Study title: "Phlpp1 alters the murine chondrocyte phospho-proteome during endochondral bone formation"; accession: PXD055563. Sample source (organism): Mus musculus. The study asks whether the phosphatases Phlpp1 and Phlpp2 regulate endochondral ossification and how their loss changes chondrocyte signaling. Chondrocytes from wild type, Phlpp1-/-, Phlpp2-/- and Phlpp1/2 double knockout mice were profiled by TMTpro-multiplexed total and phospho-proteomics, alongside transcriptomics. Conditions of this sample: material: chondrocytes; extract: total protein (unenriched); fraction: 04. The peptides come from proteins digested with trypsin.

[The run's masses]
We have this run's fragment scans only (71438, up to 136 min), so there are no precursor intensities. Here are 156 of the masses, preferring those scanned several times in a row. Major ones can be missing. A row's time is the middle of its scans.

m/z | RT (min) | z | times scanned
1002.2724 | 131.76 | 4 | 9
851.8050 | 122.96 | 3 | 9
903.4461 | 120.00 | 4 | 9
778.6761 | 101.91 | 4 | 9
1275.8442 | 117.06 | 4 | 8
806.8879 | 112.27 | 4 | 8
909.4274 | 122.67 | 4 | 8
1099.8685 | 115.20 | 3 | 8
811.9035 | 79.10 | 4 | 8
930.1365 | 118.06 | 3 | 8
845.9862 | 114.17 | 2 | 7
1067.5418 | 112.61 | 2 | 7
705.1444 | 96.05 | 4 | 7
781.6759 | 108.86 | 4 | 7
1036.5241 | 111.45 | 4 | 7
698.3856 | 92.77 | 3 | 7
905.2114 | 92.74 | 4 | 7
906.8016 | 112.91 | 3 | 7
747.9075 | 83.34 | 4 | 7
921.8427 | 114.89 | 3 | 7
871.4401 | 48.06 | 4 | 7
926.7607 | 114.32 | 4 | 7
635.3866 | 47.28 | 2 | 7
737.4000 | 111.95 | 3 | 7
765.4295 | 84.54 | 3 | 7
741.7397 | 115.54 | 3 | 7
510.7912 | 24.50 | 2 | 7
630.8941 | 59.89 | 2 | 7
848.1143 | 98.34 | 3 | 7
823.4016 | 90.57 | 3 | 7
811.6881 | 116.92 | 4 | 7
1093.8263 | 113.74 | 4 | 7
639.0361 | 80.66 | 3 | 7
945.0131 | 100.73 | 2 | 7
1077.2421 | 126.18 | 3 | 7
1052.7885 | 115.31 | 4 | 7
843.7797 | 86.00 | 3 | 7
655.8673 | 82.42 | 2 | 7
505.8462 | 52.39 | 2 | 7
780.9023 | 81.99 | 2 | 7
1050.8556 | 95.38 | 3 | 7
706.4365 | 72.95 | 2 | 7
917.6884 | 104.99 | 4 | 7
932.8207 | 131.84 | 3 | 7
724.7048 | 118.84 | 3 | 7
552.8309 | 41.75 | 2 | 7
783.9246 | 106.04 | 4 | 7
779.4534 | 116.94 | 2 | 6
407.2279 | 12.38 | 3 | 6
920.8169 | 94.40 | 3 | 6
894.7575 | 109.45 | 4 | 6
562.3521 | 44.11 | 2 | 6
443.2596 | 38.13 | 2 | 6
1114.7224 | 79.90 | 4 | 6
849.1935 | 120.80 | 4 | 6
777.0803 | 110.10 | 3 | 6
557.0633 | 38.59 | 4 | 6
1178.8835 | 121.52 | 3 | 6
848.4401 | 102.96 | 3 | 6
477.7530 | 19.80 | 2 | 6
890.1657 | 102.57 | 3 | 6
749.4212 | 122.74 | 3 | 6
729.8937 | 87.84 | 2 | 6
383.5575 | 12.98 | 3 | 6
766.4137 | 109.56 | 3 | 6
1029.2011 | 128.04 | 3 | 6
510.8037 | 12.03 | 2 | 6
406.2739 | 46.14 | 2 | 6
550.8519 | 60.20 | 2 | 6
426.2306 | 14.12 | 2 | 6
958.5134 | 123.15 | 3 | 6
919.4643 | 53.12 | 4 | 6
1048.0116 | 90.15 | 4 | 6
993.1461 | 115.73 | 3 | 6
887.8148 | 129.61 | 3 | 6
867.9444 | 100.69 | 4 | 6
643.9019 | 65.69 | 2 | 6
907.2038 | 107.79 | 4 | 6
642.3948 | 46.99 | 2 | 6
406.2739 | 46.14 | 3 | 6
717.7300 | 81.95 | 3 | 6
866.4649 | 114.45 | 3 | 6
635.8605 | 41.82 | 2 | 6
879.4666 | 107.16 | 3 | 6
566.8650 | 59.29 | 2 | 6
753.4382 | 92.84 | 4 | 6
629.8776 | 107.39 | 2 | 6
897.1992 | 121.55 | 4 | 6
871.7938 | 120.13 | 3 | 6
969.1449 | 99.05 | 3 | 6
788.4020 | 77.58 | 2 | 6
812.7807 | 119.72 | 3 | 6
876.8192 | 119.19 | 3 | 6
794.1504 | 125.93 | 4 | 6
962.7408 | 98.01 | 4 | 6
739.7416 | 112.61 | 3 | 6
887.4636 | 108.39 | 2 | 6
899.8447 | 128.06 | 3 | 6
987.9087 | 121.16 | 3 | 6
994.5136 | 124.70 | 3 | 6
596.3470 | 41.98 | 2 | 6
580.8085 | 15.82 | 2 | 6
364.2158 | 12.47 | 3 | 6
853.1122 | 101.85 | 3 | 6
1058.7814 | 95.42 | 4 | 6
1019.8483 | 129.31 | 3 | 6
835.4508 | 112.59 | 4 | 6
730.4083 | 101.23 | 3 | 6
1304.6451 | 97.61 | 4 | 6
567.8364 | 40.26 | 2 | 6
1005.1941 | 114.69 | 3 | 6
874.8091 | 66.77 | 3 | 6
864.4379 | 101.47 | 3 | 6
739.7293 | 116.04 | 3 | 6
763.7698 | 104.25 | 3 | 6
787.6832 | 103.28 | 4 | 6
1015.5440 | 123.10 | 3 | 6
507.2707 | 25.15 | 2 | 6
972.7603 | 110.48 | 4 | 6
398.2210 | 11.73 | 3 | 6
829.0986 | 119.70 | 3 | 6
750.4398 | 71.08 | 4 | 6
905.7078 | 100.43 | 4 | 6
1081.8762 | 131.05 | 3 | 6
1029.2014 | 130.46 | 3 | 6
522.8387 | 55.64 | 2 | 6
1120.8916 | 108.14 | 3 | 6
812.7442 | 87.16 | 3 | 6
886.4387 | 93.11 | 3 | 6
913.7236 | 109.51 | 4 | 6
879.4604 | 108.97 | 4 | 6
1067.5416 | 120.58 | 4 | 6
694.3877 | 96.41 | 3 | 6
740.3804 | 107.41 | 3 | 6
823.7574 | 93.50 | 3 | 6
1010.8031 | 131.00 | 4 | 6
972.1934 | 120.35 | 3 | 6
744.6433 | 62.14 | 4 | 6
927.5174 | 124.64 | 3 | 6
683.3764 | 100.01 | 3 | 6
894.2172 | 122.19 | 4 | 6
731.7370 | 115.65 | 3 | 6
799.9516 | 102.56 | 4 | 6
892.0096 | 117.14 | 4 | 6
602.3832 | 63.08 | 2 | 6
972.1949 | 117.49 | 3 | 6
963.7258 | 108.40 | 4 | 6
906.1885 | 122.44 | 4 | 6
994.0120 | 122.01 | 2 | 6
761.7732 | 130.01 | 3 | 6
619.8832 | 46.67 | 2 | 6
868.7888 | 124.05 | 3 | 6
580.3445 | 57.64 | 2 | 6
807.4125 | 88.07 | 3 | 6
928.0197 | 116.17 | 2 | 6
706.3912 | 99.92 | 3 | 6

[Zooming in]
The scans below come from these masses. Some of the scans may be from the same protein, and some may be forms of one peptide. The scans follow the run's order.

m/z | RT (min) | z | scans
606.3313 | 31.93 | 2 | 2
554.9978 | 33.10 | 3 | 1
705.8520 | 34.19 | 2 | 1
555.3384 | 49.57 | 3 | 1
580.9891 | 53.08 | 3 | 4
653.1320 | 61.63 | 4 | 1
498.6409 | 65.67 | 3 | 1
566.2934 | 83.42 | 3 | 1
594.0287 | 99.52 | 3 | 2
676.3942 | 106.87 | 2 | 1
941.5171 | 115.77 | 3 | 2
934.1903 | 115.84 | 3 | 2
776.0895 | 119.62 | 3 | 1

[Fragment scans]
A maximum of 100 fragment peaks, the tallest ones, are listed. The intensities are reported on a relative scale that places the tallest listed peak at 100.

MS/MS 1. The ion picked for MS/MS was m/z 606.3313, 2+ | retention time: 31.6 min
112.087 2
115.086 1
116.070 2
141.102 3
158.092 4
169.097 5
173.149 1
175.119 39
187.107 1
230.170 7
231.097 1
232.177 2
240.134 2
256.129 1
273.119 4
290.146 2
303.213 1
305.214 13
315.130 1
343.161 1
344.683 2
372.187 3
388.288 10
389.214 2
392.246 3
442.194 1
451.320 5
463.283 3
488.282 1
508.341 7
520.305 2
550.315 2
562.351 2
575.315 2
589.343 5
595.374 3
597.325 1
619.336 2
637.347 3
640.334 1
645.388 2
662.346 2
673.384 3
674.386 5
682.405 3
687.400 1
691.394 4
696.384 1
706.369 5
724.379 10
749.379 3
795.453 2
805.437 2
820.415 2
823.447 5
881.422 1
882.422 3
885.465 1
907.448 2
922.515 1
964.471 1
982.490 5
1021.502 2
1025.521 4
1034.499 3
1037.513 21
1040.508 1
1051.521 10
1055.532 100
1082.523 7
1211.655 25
Candidate peptides:
1) (tmtpro)-SASSSVVDR (99%)
From: Tyrosine-protein phosphatase non-receptor type 12 (Ptpn12, P35831)
Matched peaks:
immonium R-NH3	112.09
y1-NH3	158.09
y1	175.12
y2-NH3	273.12
y2	290.15
whole tag	305.21
y3-NH3	372.19
y3	389.21
b1	392.25
b2	463.28
y4	488.28
b3	550.32
y5	575.32
p-H2O 2+	597.33
b4-H2O	619.34
b4	637.35
y6	662.35
a5	696.38
b5-H2O	706.37
b5	724.38
y7	749.38
a6	795.45
b6-H2O	805.44
y8	820.42
b6	823.45
b7	922.52
p	1211.66

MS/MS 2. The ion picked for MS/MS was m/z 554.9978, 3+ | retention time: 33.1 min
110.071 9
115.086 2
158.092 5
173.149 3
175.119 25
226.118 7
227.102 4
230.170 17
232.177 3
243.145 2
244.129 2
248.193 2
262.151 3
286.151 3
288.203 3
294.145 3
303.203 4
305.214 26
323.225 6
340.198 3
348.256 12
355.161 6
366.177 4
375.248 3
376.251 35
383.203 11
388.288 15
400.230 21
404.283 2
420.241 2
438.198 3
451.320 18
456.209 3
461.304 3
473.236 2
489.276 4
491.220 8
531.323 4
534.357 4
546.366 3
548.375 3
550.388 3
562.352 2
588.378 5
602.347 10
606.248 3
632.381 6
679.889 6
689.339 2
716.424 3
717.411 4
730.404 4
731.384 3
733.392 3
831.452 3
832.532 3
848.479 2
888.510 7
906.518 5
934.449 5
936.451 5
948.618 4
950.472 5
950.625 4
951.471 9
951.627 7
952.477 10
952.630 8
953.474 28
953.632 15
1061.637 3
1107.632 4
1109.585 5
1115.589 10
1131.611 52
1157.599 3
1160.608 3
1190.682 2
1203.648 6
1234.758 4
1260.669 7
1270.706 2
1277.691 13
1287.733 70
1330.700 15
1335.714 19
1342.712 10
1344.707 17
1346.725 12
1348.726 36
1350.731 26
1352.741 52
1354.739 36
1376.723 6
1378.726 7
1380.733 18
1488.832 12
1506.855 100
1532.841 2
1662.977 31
Candidate peptides:
1) (tmtpro)-APEQTK(tmtpro)PQR (99%)
From: Polyadenylate-binding protein-interacting protein 1 (Paip1, Q8VE62)
Matched peaks:
y1-NH3	158.09
y1	175.12
y2-NH3	286.15
whole tag	305.21
a1	348.26
int PEQ	355.16
b1	376.25
y3-NH3	383.20
y3	400.23
int PEQT	456.21
y6 2+	531.32
b3	602.35
b6 2+	632.38
b4	730.40
b5	831.45
y4	832.53
int PEQTK(tmtpro)	888.51
y6	1061.64
y7	1190.68
y8-NH3	1270.71
y8	1287.73
p	1662.98

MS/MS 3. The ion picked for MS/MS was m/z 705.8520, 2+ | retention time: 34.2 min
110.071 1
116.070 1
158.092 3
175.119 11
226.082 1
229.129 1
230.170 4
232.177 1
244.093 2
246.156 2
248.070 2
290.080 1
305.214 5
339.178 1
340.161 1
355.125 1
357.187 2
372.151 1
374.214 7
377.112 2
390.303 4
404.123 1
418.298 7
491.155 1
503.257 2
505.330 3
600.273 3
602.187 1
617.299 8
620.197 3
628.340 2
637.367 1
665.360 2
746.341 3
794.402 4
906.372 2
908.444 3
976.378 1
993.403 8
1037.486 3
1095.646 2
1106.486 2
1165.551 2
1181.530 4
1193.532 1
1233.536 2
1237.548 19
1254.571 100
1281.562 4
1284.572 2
Candidate peptides:
1) (tmtpro)-ISC(cam)ENEQAR (99%)
From: Tyrosine-protein phosphatase non-receptor type 12 (Ptpn12, P35831)
Matched peaks:
y1-NH3	158.09
y1	175.12
y2-NH3	229.13
y2	246.16
whole tag	305.21
y3-NH3	357.19
int NEQ	372.15
y3	374.21
int SC(cam)E	377.11
a1	390.30
int C(cam)EN	404.12
b1	418.30
int SC(cam)EN	491.16
y4	503.26
b2	505.33
y5-NH3	600.27
y5	617.30
a3	637.37
b3	665.36
y6	746.34
b4	794.40
y7	906.37
b5	908.44
y8-NH3	976.38
y8	993.40
b6	1037.49
b7	1165.55

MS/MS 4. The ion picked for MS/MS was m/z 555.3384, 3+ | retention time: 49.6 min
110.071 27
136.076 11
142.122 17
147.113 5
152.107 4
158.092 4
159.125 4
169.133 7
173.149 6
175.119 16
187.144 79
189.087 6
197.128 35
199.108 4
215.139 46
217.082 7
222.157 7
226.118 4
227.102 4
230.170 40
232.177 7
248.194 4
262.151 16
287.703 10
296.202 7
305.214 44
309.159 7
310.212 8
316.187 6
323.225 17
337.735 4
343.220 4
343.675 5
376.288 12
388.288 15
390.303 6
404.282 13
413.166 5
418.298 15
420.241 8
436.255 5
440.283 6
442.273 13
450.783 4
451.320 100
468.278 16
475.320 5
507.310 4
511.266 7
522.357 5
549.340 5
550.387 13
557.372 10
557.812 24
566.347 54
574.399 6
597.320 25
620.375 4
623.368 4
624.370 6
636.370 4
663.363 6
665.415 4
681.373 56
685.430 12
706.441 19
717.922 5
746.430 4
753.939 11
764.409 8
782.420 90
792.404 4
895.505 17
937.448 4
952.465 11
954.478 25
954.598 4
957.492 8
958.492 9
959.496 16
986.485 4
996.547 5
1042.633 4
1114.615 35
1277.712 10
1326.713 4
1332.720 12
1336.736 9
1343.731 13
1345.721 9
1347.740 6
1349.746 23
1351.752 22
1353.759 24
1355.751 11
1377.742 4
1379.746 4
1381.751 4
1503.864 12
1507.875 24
Candidate peptides:
1) (tmtpro)-IRQPEADVK(tmtpro) (98%)
From: E3 ubiquitin-protein ligase listerin (Ltn1, Q6A009)
Matched peaks:
b2 2+	287.70
whole tag	305.21
b3-NH3 2+	343.22
a1	390.30
b1	418.30
y1	451.32
y2	550.39
b2-NH3	557.37
b7 2+	557.81
b2	574.40
y3	665.42
b3-NH3	685.43
b7	1114.62

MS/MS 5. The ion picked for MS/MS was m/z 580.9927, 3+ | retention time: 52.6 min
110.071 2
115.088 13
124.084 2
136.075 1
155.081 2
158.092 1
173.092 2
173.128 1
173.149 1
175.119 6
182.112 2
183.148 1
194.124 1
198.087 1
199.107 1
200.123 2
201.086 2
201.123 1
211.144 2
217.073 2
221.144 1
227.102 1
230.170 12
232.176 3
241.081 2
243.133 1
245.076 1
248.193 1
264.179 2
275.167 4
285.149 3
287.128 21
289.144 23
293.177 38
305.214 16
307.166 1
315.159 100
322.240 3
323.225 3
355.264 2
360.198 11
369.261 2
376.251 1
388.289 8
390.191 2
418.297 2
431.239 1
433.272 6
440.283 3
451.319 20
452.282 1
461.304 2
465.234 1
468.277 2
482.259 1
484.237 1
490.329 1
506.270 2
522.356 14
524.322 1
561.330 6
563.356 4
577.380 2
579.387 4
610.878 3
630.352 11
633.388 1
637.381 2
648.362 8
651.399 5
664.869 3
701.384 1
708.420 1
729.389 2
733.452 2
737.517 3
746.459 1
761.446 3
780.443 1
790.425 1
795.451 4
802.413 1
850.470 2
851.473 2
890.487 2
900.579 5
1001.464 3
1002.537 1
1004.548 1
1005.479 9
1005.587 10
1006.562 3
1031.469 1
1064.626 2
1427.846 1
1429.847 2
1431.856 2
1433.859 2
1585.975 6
Candidate peptides:
1) (tmtpro)-QQSLEAEEAK(tmtpro) (99%)
From: Drebrin (Dbn1, Q9QXS6)
Matched peaks:
whole tag	305.21
b1	433.27
y1	451.32
y2	522.36
b2	561.33
b3-H2O	630.35
y3-H2O	633.39
b3	648.36
y3	651.40
a4	733.45
b4	761.45
y4	780.44
y5	851.47
b5	890.49

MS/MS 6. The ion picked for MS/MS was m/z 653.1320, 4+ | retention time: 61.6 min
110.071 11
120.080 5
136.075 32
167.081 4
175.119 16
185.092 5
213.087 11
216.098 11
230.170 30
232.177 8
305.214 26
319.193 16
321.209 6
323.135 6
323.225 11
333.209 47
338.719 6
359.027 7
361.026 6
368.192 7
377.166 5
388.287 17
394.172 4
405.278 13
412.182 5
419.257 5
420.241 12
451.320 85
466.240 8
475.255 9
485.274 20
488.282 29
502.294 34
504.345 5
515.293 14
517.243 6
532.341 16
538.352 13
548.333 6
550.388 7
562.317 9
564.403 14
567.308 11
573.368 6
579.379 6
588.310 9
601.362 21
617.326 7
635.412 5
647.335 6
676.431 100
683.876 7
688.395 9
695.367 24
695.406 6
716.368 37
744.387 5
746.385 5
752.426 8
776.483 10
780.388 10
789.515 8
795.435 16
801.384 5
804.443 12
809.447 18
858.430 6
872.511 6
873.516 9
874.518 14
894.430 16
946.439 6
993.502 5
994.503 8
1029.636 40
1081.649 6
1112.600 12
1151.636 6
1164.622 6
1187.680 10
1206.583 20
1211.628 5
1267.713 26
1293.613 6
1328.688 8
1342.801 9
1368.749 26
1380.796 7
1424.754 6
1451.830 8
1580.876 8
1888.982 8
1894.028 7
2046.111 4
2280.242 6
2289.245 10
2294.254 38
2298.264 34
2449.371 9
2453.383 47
Candidate peptides:
1) (tmtpro)-K(tmtpro)QSEADLAEPRPDLK(tmtpro) (99%)
From: Layilin (Layn, Q8C351)
Matched peaks:
whole tag	305.21
y1	451.32
y2	564.40
y4	776.48
y6	1029.64
b4	1081.65
b6	1267.71
y9	1342.80
b7	1380.80
b8	1451.83
b9	1580.88
b13	2046.11

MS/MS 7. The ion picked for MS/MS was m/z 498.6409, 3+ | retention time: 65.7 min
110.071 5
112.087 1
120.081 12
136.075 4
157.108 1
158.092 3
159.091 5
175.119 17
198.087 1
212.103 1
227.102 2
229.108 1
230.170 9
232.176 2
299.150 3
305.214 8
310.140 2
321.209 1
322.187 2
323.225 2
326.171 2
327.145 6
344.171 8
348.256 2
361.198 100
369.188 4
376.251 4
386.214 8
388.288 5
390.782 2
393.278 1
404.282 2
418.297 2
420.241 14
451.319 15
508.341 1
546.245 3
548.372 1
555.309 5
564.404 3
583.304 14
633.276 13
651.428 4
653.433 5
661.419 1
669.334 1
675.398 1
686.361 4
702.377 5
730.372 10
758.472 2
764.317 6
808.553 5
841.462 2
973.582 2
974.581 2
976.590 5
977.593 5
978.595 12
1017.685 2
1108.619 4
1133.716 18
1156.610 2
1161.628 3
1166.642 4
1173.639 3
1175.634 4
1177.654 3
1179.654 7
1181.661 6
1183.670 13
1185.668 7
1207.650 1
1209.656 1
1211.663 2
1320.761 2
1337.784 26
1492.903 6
Candidate peptides:
1) (tmtpro)-AK(tmtpro)PLDWR (85%)
From: tRNA-splicing endonuclease subunit Sen34 (Tsen34, Q8BMZ5)
Matched peaks:
immonium R-NH3	112.09
y1-H2O	157.11
y1-NH3	158.09
immonium W	159.09
y1	175.12
whole tag	305.21
int PLD	326.17
y2-NH3	344.17
a1	348.26
y2	361.20
b1	376.25
y5-NH3	669.33
y5	686.36
int K(tmtpro)PLD	758.47
b2	808.55
b5	1133.72

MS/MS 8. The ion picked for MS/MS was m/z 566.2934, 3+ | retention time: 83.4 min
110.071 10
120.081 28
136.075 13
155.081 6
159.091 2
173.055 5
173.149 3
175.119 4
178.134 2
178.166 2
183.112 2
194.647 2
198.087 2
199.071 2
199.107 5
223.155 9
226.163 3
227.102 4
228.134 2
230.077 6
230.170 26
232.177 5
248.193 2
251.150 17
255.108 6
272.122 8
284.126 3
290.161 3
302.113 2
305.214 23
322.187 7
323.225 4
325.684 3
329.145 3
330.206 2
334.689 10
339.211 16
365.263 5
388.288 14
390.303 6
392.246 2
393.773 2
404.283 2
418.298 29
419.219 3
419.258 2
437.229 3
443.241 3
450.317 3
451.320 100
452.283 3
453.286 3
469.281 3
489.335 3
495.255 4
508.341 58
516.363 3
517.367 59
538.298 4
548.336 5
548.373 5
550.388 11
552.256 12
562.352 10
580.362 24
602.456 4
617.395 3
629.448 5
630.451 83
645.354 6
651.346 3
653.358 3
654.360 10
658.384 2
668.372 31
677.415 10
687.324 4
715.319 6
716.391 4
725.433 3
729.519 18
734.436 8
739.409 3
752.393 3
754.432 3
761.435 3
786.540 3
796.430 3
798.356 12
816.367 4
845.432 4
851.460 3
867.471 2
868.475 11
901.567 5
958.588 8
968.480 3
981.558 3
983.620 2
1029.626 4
Candidate peptides:
1) HLWDYTFGPEK(tmtpro) (99%)
From: Actin-related protein 2 (Actr2, P61161)
Matched peaks:
immonium H	110.07
immonium F	120.08
immonium Y	136.08
immonium W	159.09
a2	223.16
y1 2+	226.16
b2	251.15
int GPE	284.13
whole tag	305.21
y3-H2O 2+	330.21
y3 2+	339.21
b3-H2O	419.22
b3	437.23
y1	451.32
b4	552.26
y2-H2O	562.35
y2	580.36
y3	677.42
a5	687.32
b5	715.32
y4	734.44
b6-H2O	798.36
b6	816.37

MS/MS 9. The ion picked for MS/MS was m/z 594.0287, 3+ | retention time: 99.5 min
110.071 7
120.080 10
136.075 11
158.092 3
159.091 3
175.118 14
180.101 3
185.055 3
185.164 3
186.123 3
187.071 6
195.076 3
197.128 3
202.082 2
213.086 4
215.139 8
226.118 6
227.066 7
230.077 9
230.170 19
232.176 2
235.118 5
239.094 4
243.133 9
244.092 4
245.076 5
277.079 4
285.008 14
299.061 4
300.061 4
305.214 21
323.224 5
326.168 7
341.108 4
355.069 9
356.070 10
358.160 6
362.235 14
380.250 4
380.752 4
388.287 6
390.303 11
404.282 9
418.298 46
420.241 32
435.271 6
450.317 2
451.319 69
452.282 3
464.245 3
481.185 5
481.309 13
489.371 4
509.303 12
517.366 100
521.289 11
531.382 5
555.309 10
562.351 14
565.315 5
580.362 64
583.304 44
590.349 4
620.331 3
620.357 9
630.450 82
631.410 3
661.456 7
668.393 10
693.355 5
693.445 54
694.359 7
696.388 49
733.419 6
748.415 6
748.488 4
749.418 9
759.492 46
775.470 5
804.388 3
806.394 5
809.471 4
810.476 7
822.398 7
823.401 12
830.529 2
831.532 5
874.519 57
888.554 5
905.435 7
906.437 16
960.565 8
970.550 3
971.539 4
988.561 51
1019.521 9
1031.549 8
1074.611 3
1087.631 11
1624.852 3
Candidate peptides:
1) (tmtpro)-LVLEDNVLEK(tmtpro) (99%)
From: E3 ubiquitin-protein ligase listerin (Ltn1, Q6A009)
Matched peaks:
int DN-CO	202.08
int LE-CO	215.14
int ED-H2O	227.07
int DN	230.08
int LE	243.13
int ED	245.08
whole tag	305.21
int LED	358.16
a1	390.30
b1	418.30
y1	451.32
a2	489.37
b2	517.37
y2-H2O	562.35
y2	580.36
b3	630.45
y3	693.45
b4	759.49
b5	874.52
y5-H2O	888.55
a6	960.57
b6-H2O	970.55
b6-NH3	971.54
b6	988.56
b7	1087.63

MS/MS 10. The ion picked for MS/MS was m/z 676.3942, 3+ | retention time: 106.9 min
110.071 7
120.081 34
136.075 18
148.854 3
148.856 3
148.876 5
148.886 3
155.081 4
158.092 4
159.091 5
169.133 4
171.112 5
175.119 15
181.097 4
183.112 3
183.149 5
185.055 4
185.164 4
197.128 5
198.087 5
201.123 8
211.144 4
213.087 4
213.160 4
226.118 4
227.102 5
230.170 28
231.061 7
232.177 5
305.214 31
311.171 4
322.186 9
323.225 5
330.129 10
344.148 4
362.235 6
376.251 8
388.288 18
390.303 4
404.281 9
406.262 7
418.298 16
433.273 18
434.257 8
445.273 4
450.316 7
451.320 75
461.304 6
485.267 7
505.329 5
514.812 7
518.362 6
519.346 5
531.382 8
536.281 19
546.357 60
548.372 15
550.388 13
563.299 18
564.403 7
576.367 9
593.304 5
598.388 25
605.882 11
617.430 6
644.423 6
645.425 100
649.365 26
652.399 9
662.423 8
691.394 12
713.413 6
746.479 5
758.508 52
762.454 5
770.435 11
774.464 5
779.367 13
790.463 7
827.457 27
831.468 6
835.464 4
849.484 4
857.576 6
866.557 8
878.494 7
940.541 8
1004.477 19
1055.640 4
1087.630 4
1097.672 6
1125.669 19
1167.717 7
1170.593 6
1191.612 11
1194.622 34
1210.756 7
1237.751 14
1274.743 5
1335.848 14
Candidate peptides:
1) (tmtpro)-GALVIVN(deam)DLGGDFK(tmtpro) (95%)
From: Peroxisomal multifunctional enzyme type 2 (Hsd17b4, P51660)
Matched peaks:
immonium F	120.08
whole tag	305.21
int VN(deam)D	330.13
b1	362.24
b2	433.27
y1	451.32
a3	518.36
b3	546.36
y2	598.39
a4	617.43
b4	645.43
y3	713.41
b5	758.51
y4	770.44
y5	827.46
b6	857.58
y6	940.54
b8	1087.63
y8	1170.59

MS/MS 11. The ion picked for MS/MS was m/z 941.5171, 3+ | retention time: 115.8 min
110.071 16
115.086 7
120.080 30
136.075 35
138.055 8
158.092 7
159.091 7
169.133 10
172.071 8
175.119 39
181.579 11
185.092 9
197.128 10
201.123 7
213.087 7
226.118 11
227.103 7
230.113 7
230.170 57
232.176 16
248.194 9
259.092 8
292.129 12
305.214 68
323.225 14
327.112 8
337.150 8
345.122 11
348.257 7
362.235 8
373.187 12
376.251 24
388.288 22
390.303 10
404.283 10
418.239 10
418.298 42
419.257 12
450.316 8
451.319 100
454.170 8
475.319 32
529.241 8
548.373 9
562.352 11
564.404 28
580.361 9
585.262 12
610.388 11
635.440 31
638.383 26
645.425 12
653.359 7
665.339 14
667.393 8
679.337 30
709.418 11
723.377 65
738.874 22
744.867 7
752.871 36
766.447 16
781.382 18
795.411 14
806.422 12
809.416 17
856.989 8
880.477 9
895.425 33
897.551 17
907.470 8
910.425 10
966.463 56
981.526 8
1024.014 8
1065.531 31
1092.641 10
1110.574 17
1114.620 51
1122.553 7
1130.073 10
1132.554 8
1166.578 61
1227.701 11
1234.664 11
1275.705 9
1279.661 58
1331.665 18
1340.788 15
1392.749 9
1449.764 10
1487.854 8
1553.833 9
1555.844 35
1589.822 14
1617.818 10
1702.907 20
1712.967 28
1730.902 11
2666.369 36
Candidate peptides: unassigned

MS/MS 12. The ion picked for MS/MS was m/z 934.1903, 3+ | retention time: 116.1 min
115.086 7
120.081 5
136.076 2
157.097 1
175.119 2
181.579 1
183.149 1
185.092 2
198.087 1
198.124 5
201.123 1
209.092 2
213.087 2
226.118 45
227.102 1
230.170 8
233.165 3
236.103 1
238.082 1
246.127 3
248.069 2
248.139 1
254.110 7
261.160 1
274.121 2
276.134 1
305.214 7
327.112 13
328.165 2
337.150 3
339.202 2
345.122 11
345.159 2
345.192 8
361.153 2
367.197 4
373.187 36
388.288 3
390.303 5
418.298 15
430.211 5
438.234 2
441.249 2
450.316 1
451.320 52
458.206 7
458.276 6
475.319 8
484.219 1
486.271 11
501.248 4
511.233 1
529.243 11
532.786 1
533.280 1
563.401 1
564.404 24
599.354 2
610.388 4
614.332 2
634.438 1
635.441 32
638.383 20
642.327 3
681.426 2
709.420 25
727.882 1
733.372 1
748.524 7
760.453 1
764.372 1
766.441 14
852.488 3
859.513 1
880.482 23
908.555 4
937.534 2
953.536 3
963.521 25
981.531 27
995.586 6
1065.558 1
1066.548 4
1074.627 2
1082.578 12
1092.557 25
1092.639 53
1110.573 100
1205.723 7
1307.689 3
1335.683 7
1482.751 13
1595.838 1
Candidate peptides:
1) (tmtpro)-LGYAGNTEPQFIIPSC(cam)IAIK(tmtpro) (99%)
From: Actin-related protein 3 (Actr3, Q99JY9)
Matched peaks:
immonium F	120.08
immonium Y	136.08
int PS-CO	157.10
int PS	185.09
int PQ-CO	198.12
int EP-H2O	209.09
int PQ	226.12
int EP	227.10
int FI-CO	233.17
int C(cam)I-CO	246.13
int SC(cam)	248.07
int QF-CO	248.14
int FI	261.16
int C(cam)I	274.12
int QF	276.13
whole tag	305.21
int PSC(cam)-H2O	327.11
int PSC(cam)	345.12
int C(cam)IA	345.16
int SC(cam)I	361.15
int PQF	373.19
a1	390.30
b1	418.30
y1	451.32
int IPSC(cam)	458.21
b2	475.32
int PQFI	486.27
int PSC(cam)IA	529.24
y2	564.40
int PQFII	599.35
a3	610.39
y3	635.44
b3	638.38
int PSC(cam)IAI	642.33
a4	681.43
b4	709.42
y4	748.52
b5	766.44
a6	852.49
b6	880.48
y5	908.56
a7	953.54
b7-H2O	963.52
b7	981.53
y6	995.59
y7-H2O	1074.63
a8	1082.58
b8-H2O	1092.56
y7	1092.64
b8	1110.57
y8	1205.72
a10	1307.69
b10	1335.68
b11	1482.75
b12	1595.84

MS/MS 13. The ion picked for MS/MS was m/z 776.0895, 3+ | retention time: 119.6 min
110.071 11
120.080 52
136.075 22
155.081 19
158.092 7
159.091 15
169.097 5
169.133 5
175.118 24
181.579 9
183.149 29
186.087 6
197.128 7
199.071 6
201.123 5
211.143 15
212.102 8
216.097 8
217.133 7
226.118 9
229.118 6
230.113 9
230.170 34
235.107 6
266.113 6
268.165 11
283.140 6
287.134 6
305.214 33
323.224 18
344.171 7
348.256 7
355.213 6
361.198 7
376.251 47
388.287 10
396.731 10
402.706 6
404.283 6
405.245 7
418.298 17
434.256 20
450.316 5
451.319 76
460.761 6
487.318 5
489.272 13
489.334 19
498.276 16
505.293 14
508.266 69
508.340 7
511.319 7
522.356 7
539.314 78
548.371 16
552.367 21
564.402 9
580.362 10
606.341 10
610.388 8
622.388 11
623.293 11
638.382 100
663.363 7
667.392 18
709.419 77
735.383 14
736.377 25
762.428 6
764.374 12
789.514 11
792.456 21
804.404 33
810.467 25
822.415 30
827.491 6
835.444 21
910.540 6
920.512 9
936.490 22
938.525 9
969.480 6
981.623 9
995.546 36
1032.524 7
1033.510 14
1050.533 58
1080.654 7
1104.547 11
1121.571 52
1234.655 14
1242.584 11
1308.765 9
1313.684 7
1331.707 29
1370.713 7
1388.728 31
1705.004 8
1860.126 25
Candidate peptides:
1) (tmtpro)-AYVATQGPLANTVIDFWR (99%)
From: Tyrosine-protein phosphatase non-receptor type 12 (Ptpn12, P35831)
Matched peaks:
immonium F	120.08
immonium Y	136.08
int GP	155.08
y1-NH3	158.09
immonium W	159.09
y1	175.12
int PL-CO	183.15
int QG	186.09
int TV	201.12
int PL	211.14
int TQ-H2O	212.10
int NT	216.10
int ID	229.12
int TQ	230.11
int GPL	268.17
int QGP	283.14
int TQG	287.13
whole tag	305.21
y2-NH3	344.17
a1	348.26
y2	361.20
b1	376.25
y3	508.27
a2	511.32
b2	539.31
a3	610.39
y4	623.29
b3	638.38
b4	709.42
y5	736.38
b5-H2O	792.46
b5	810.47
y6	835.44
b6-H2O	920.51
y7	936.49
b6	938.53
b7	995.55
y8-H2O	1032.52
y8-NH3	1033.51
y8	1050.53
y9-NH3	1104.55
y9	1121.57
y10	1234.66
y11	1331.71
y12-H2O	1370.71
y12	1388.73

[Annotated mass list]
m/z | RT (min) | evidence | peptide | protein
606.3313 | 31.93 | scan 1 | (tmtpro)-SASSSVVDR | Ptpn12
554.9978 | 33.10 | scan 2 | (tmtpro)-APEQTK(tmtpro)PQR | Paip1
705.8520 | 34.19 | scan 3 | (tmtpro)-ISC(cam)ENEQAR | Ptpn12
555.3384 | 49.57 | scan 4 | (tmtpro)-IRQPEADVK(tmtpro) | Ltn1
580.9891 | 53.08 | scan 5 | (tmtpro)-QQSLEAEEAK(tmtpro) | Dbn1
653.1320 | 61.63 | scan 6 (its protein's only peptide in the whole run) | (tmtpro)-K(tmtpro)QSEADLAEPRPDLK(tmtpro) | Layn (rests on one peptide)
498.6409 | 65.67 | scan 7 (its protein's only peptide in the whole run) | (tmtpro)-AK(tmtpro)PLDWR | Tsen34 (rests on one peptide)
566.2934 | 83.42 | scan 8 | HLWDYTFGPEK(tmtpro) | Actr2
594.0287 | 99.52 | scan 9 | (tmtpro)-LVLEDNVLEK(tmtpro) | Ltn1
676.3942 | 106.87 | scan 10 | (tmtpro)-GALVIVN(deam)DLGGDFK(tmtpro) | Hsd17b4
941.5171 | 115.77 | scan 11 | unknown | -
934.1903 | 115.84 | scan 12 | (tmtpro)-LGYAGNTEPQFIIPSC(cam)IAIK(tmtpro) | Actr3
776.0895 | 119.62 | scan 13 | (tmtpro)-AYVATQGPLANTVIDFWR | Ptpn12

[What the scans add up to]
- Scans 1, 3 and 13: 3 peptides of Tyrosine-protein phosphatase non-receptor type 12 (Ptpn12, P35831). These scans cover residues 102-119, 162-170 and 465-473 of its 775 residues.
- Scans 4 and 9: 2 peptides of E3 ubiquitin-protein ligase listerin (Ltn1, Q6A009). These scans cover residues 502-510 and 1015-1024 of its 1767 residues.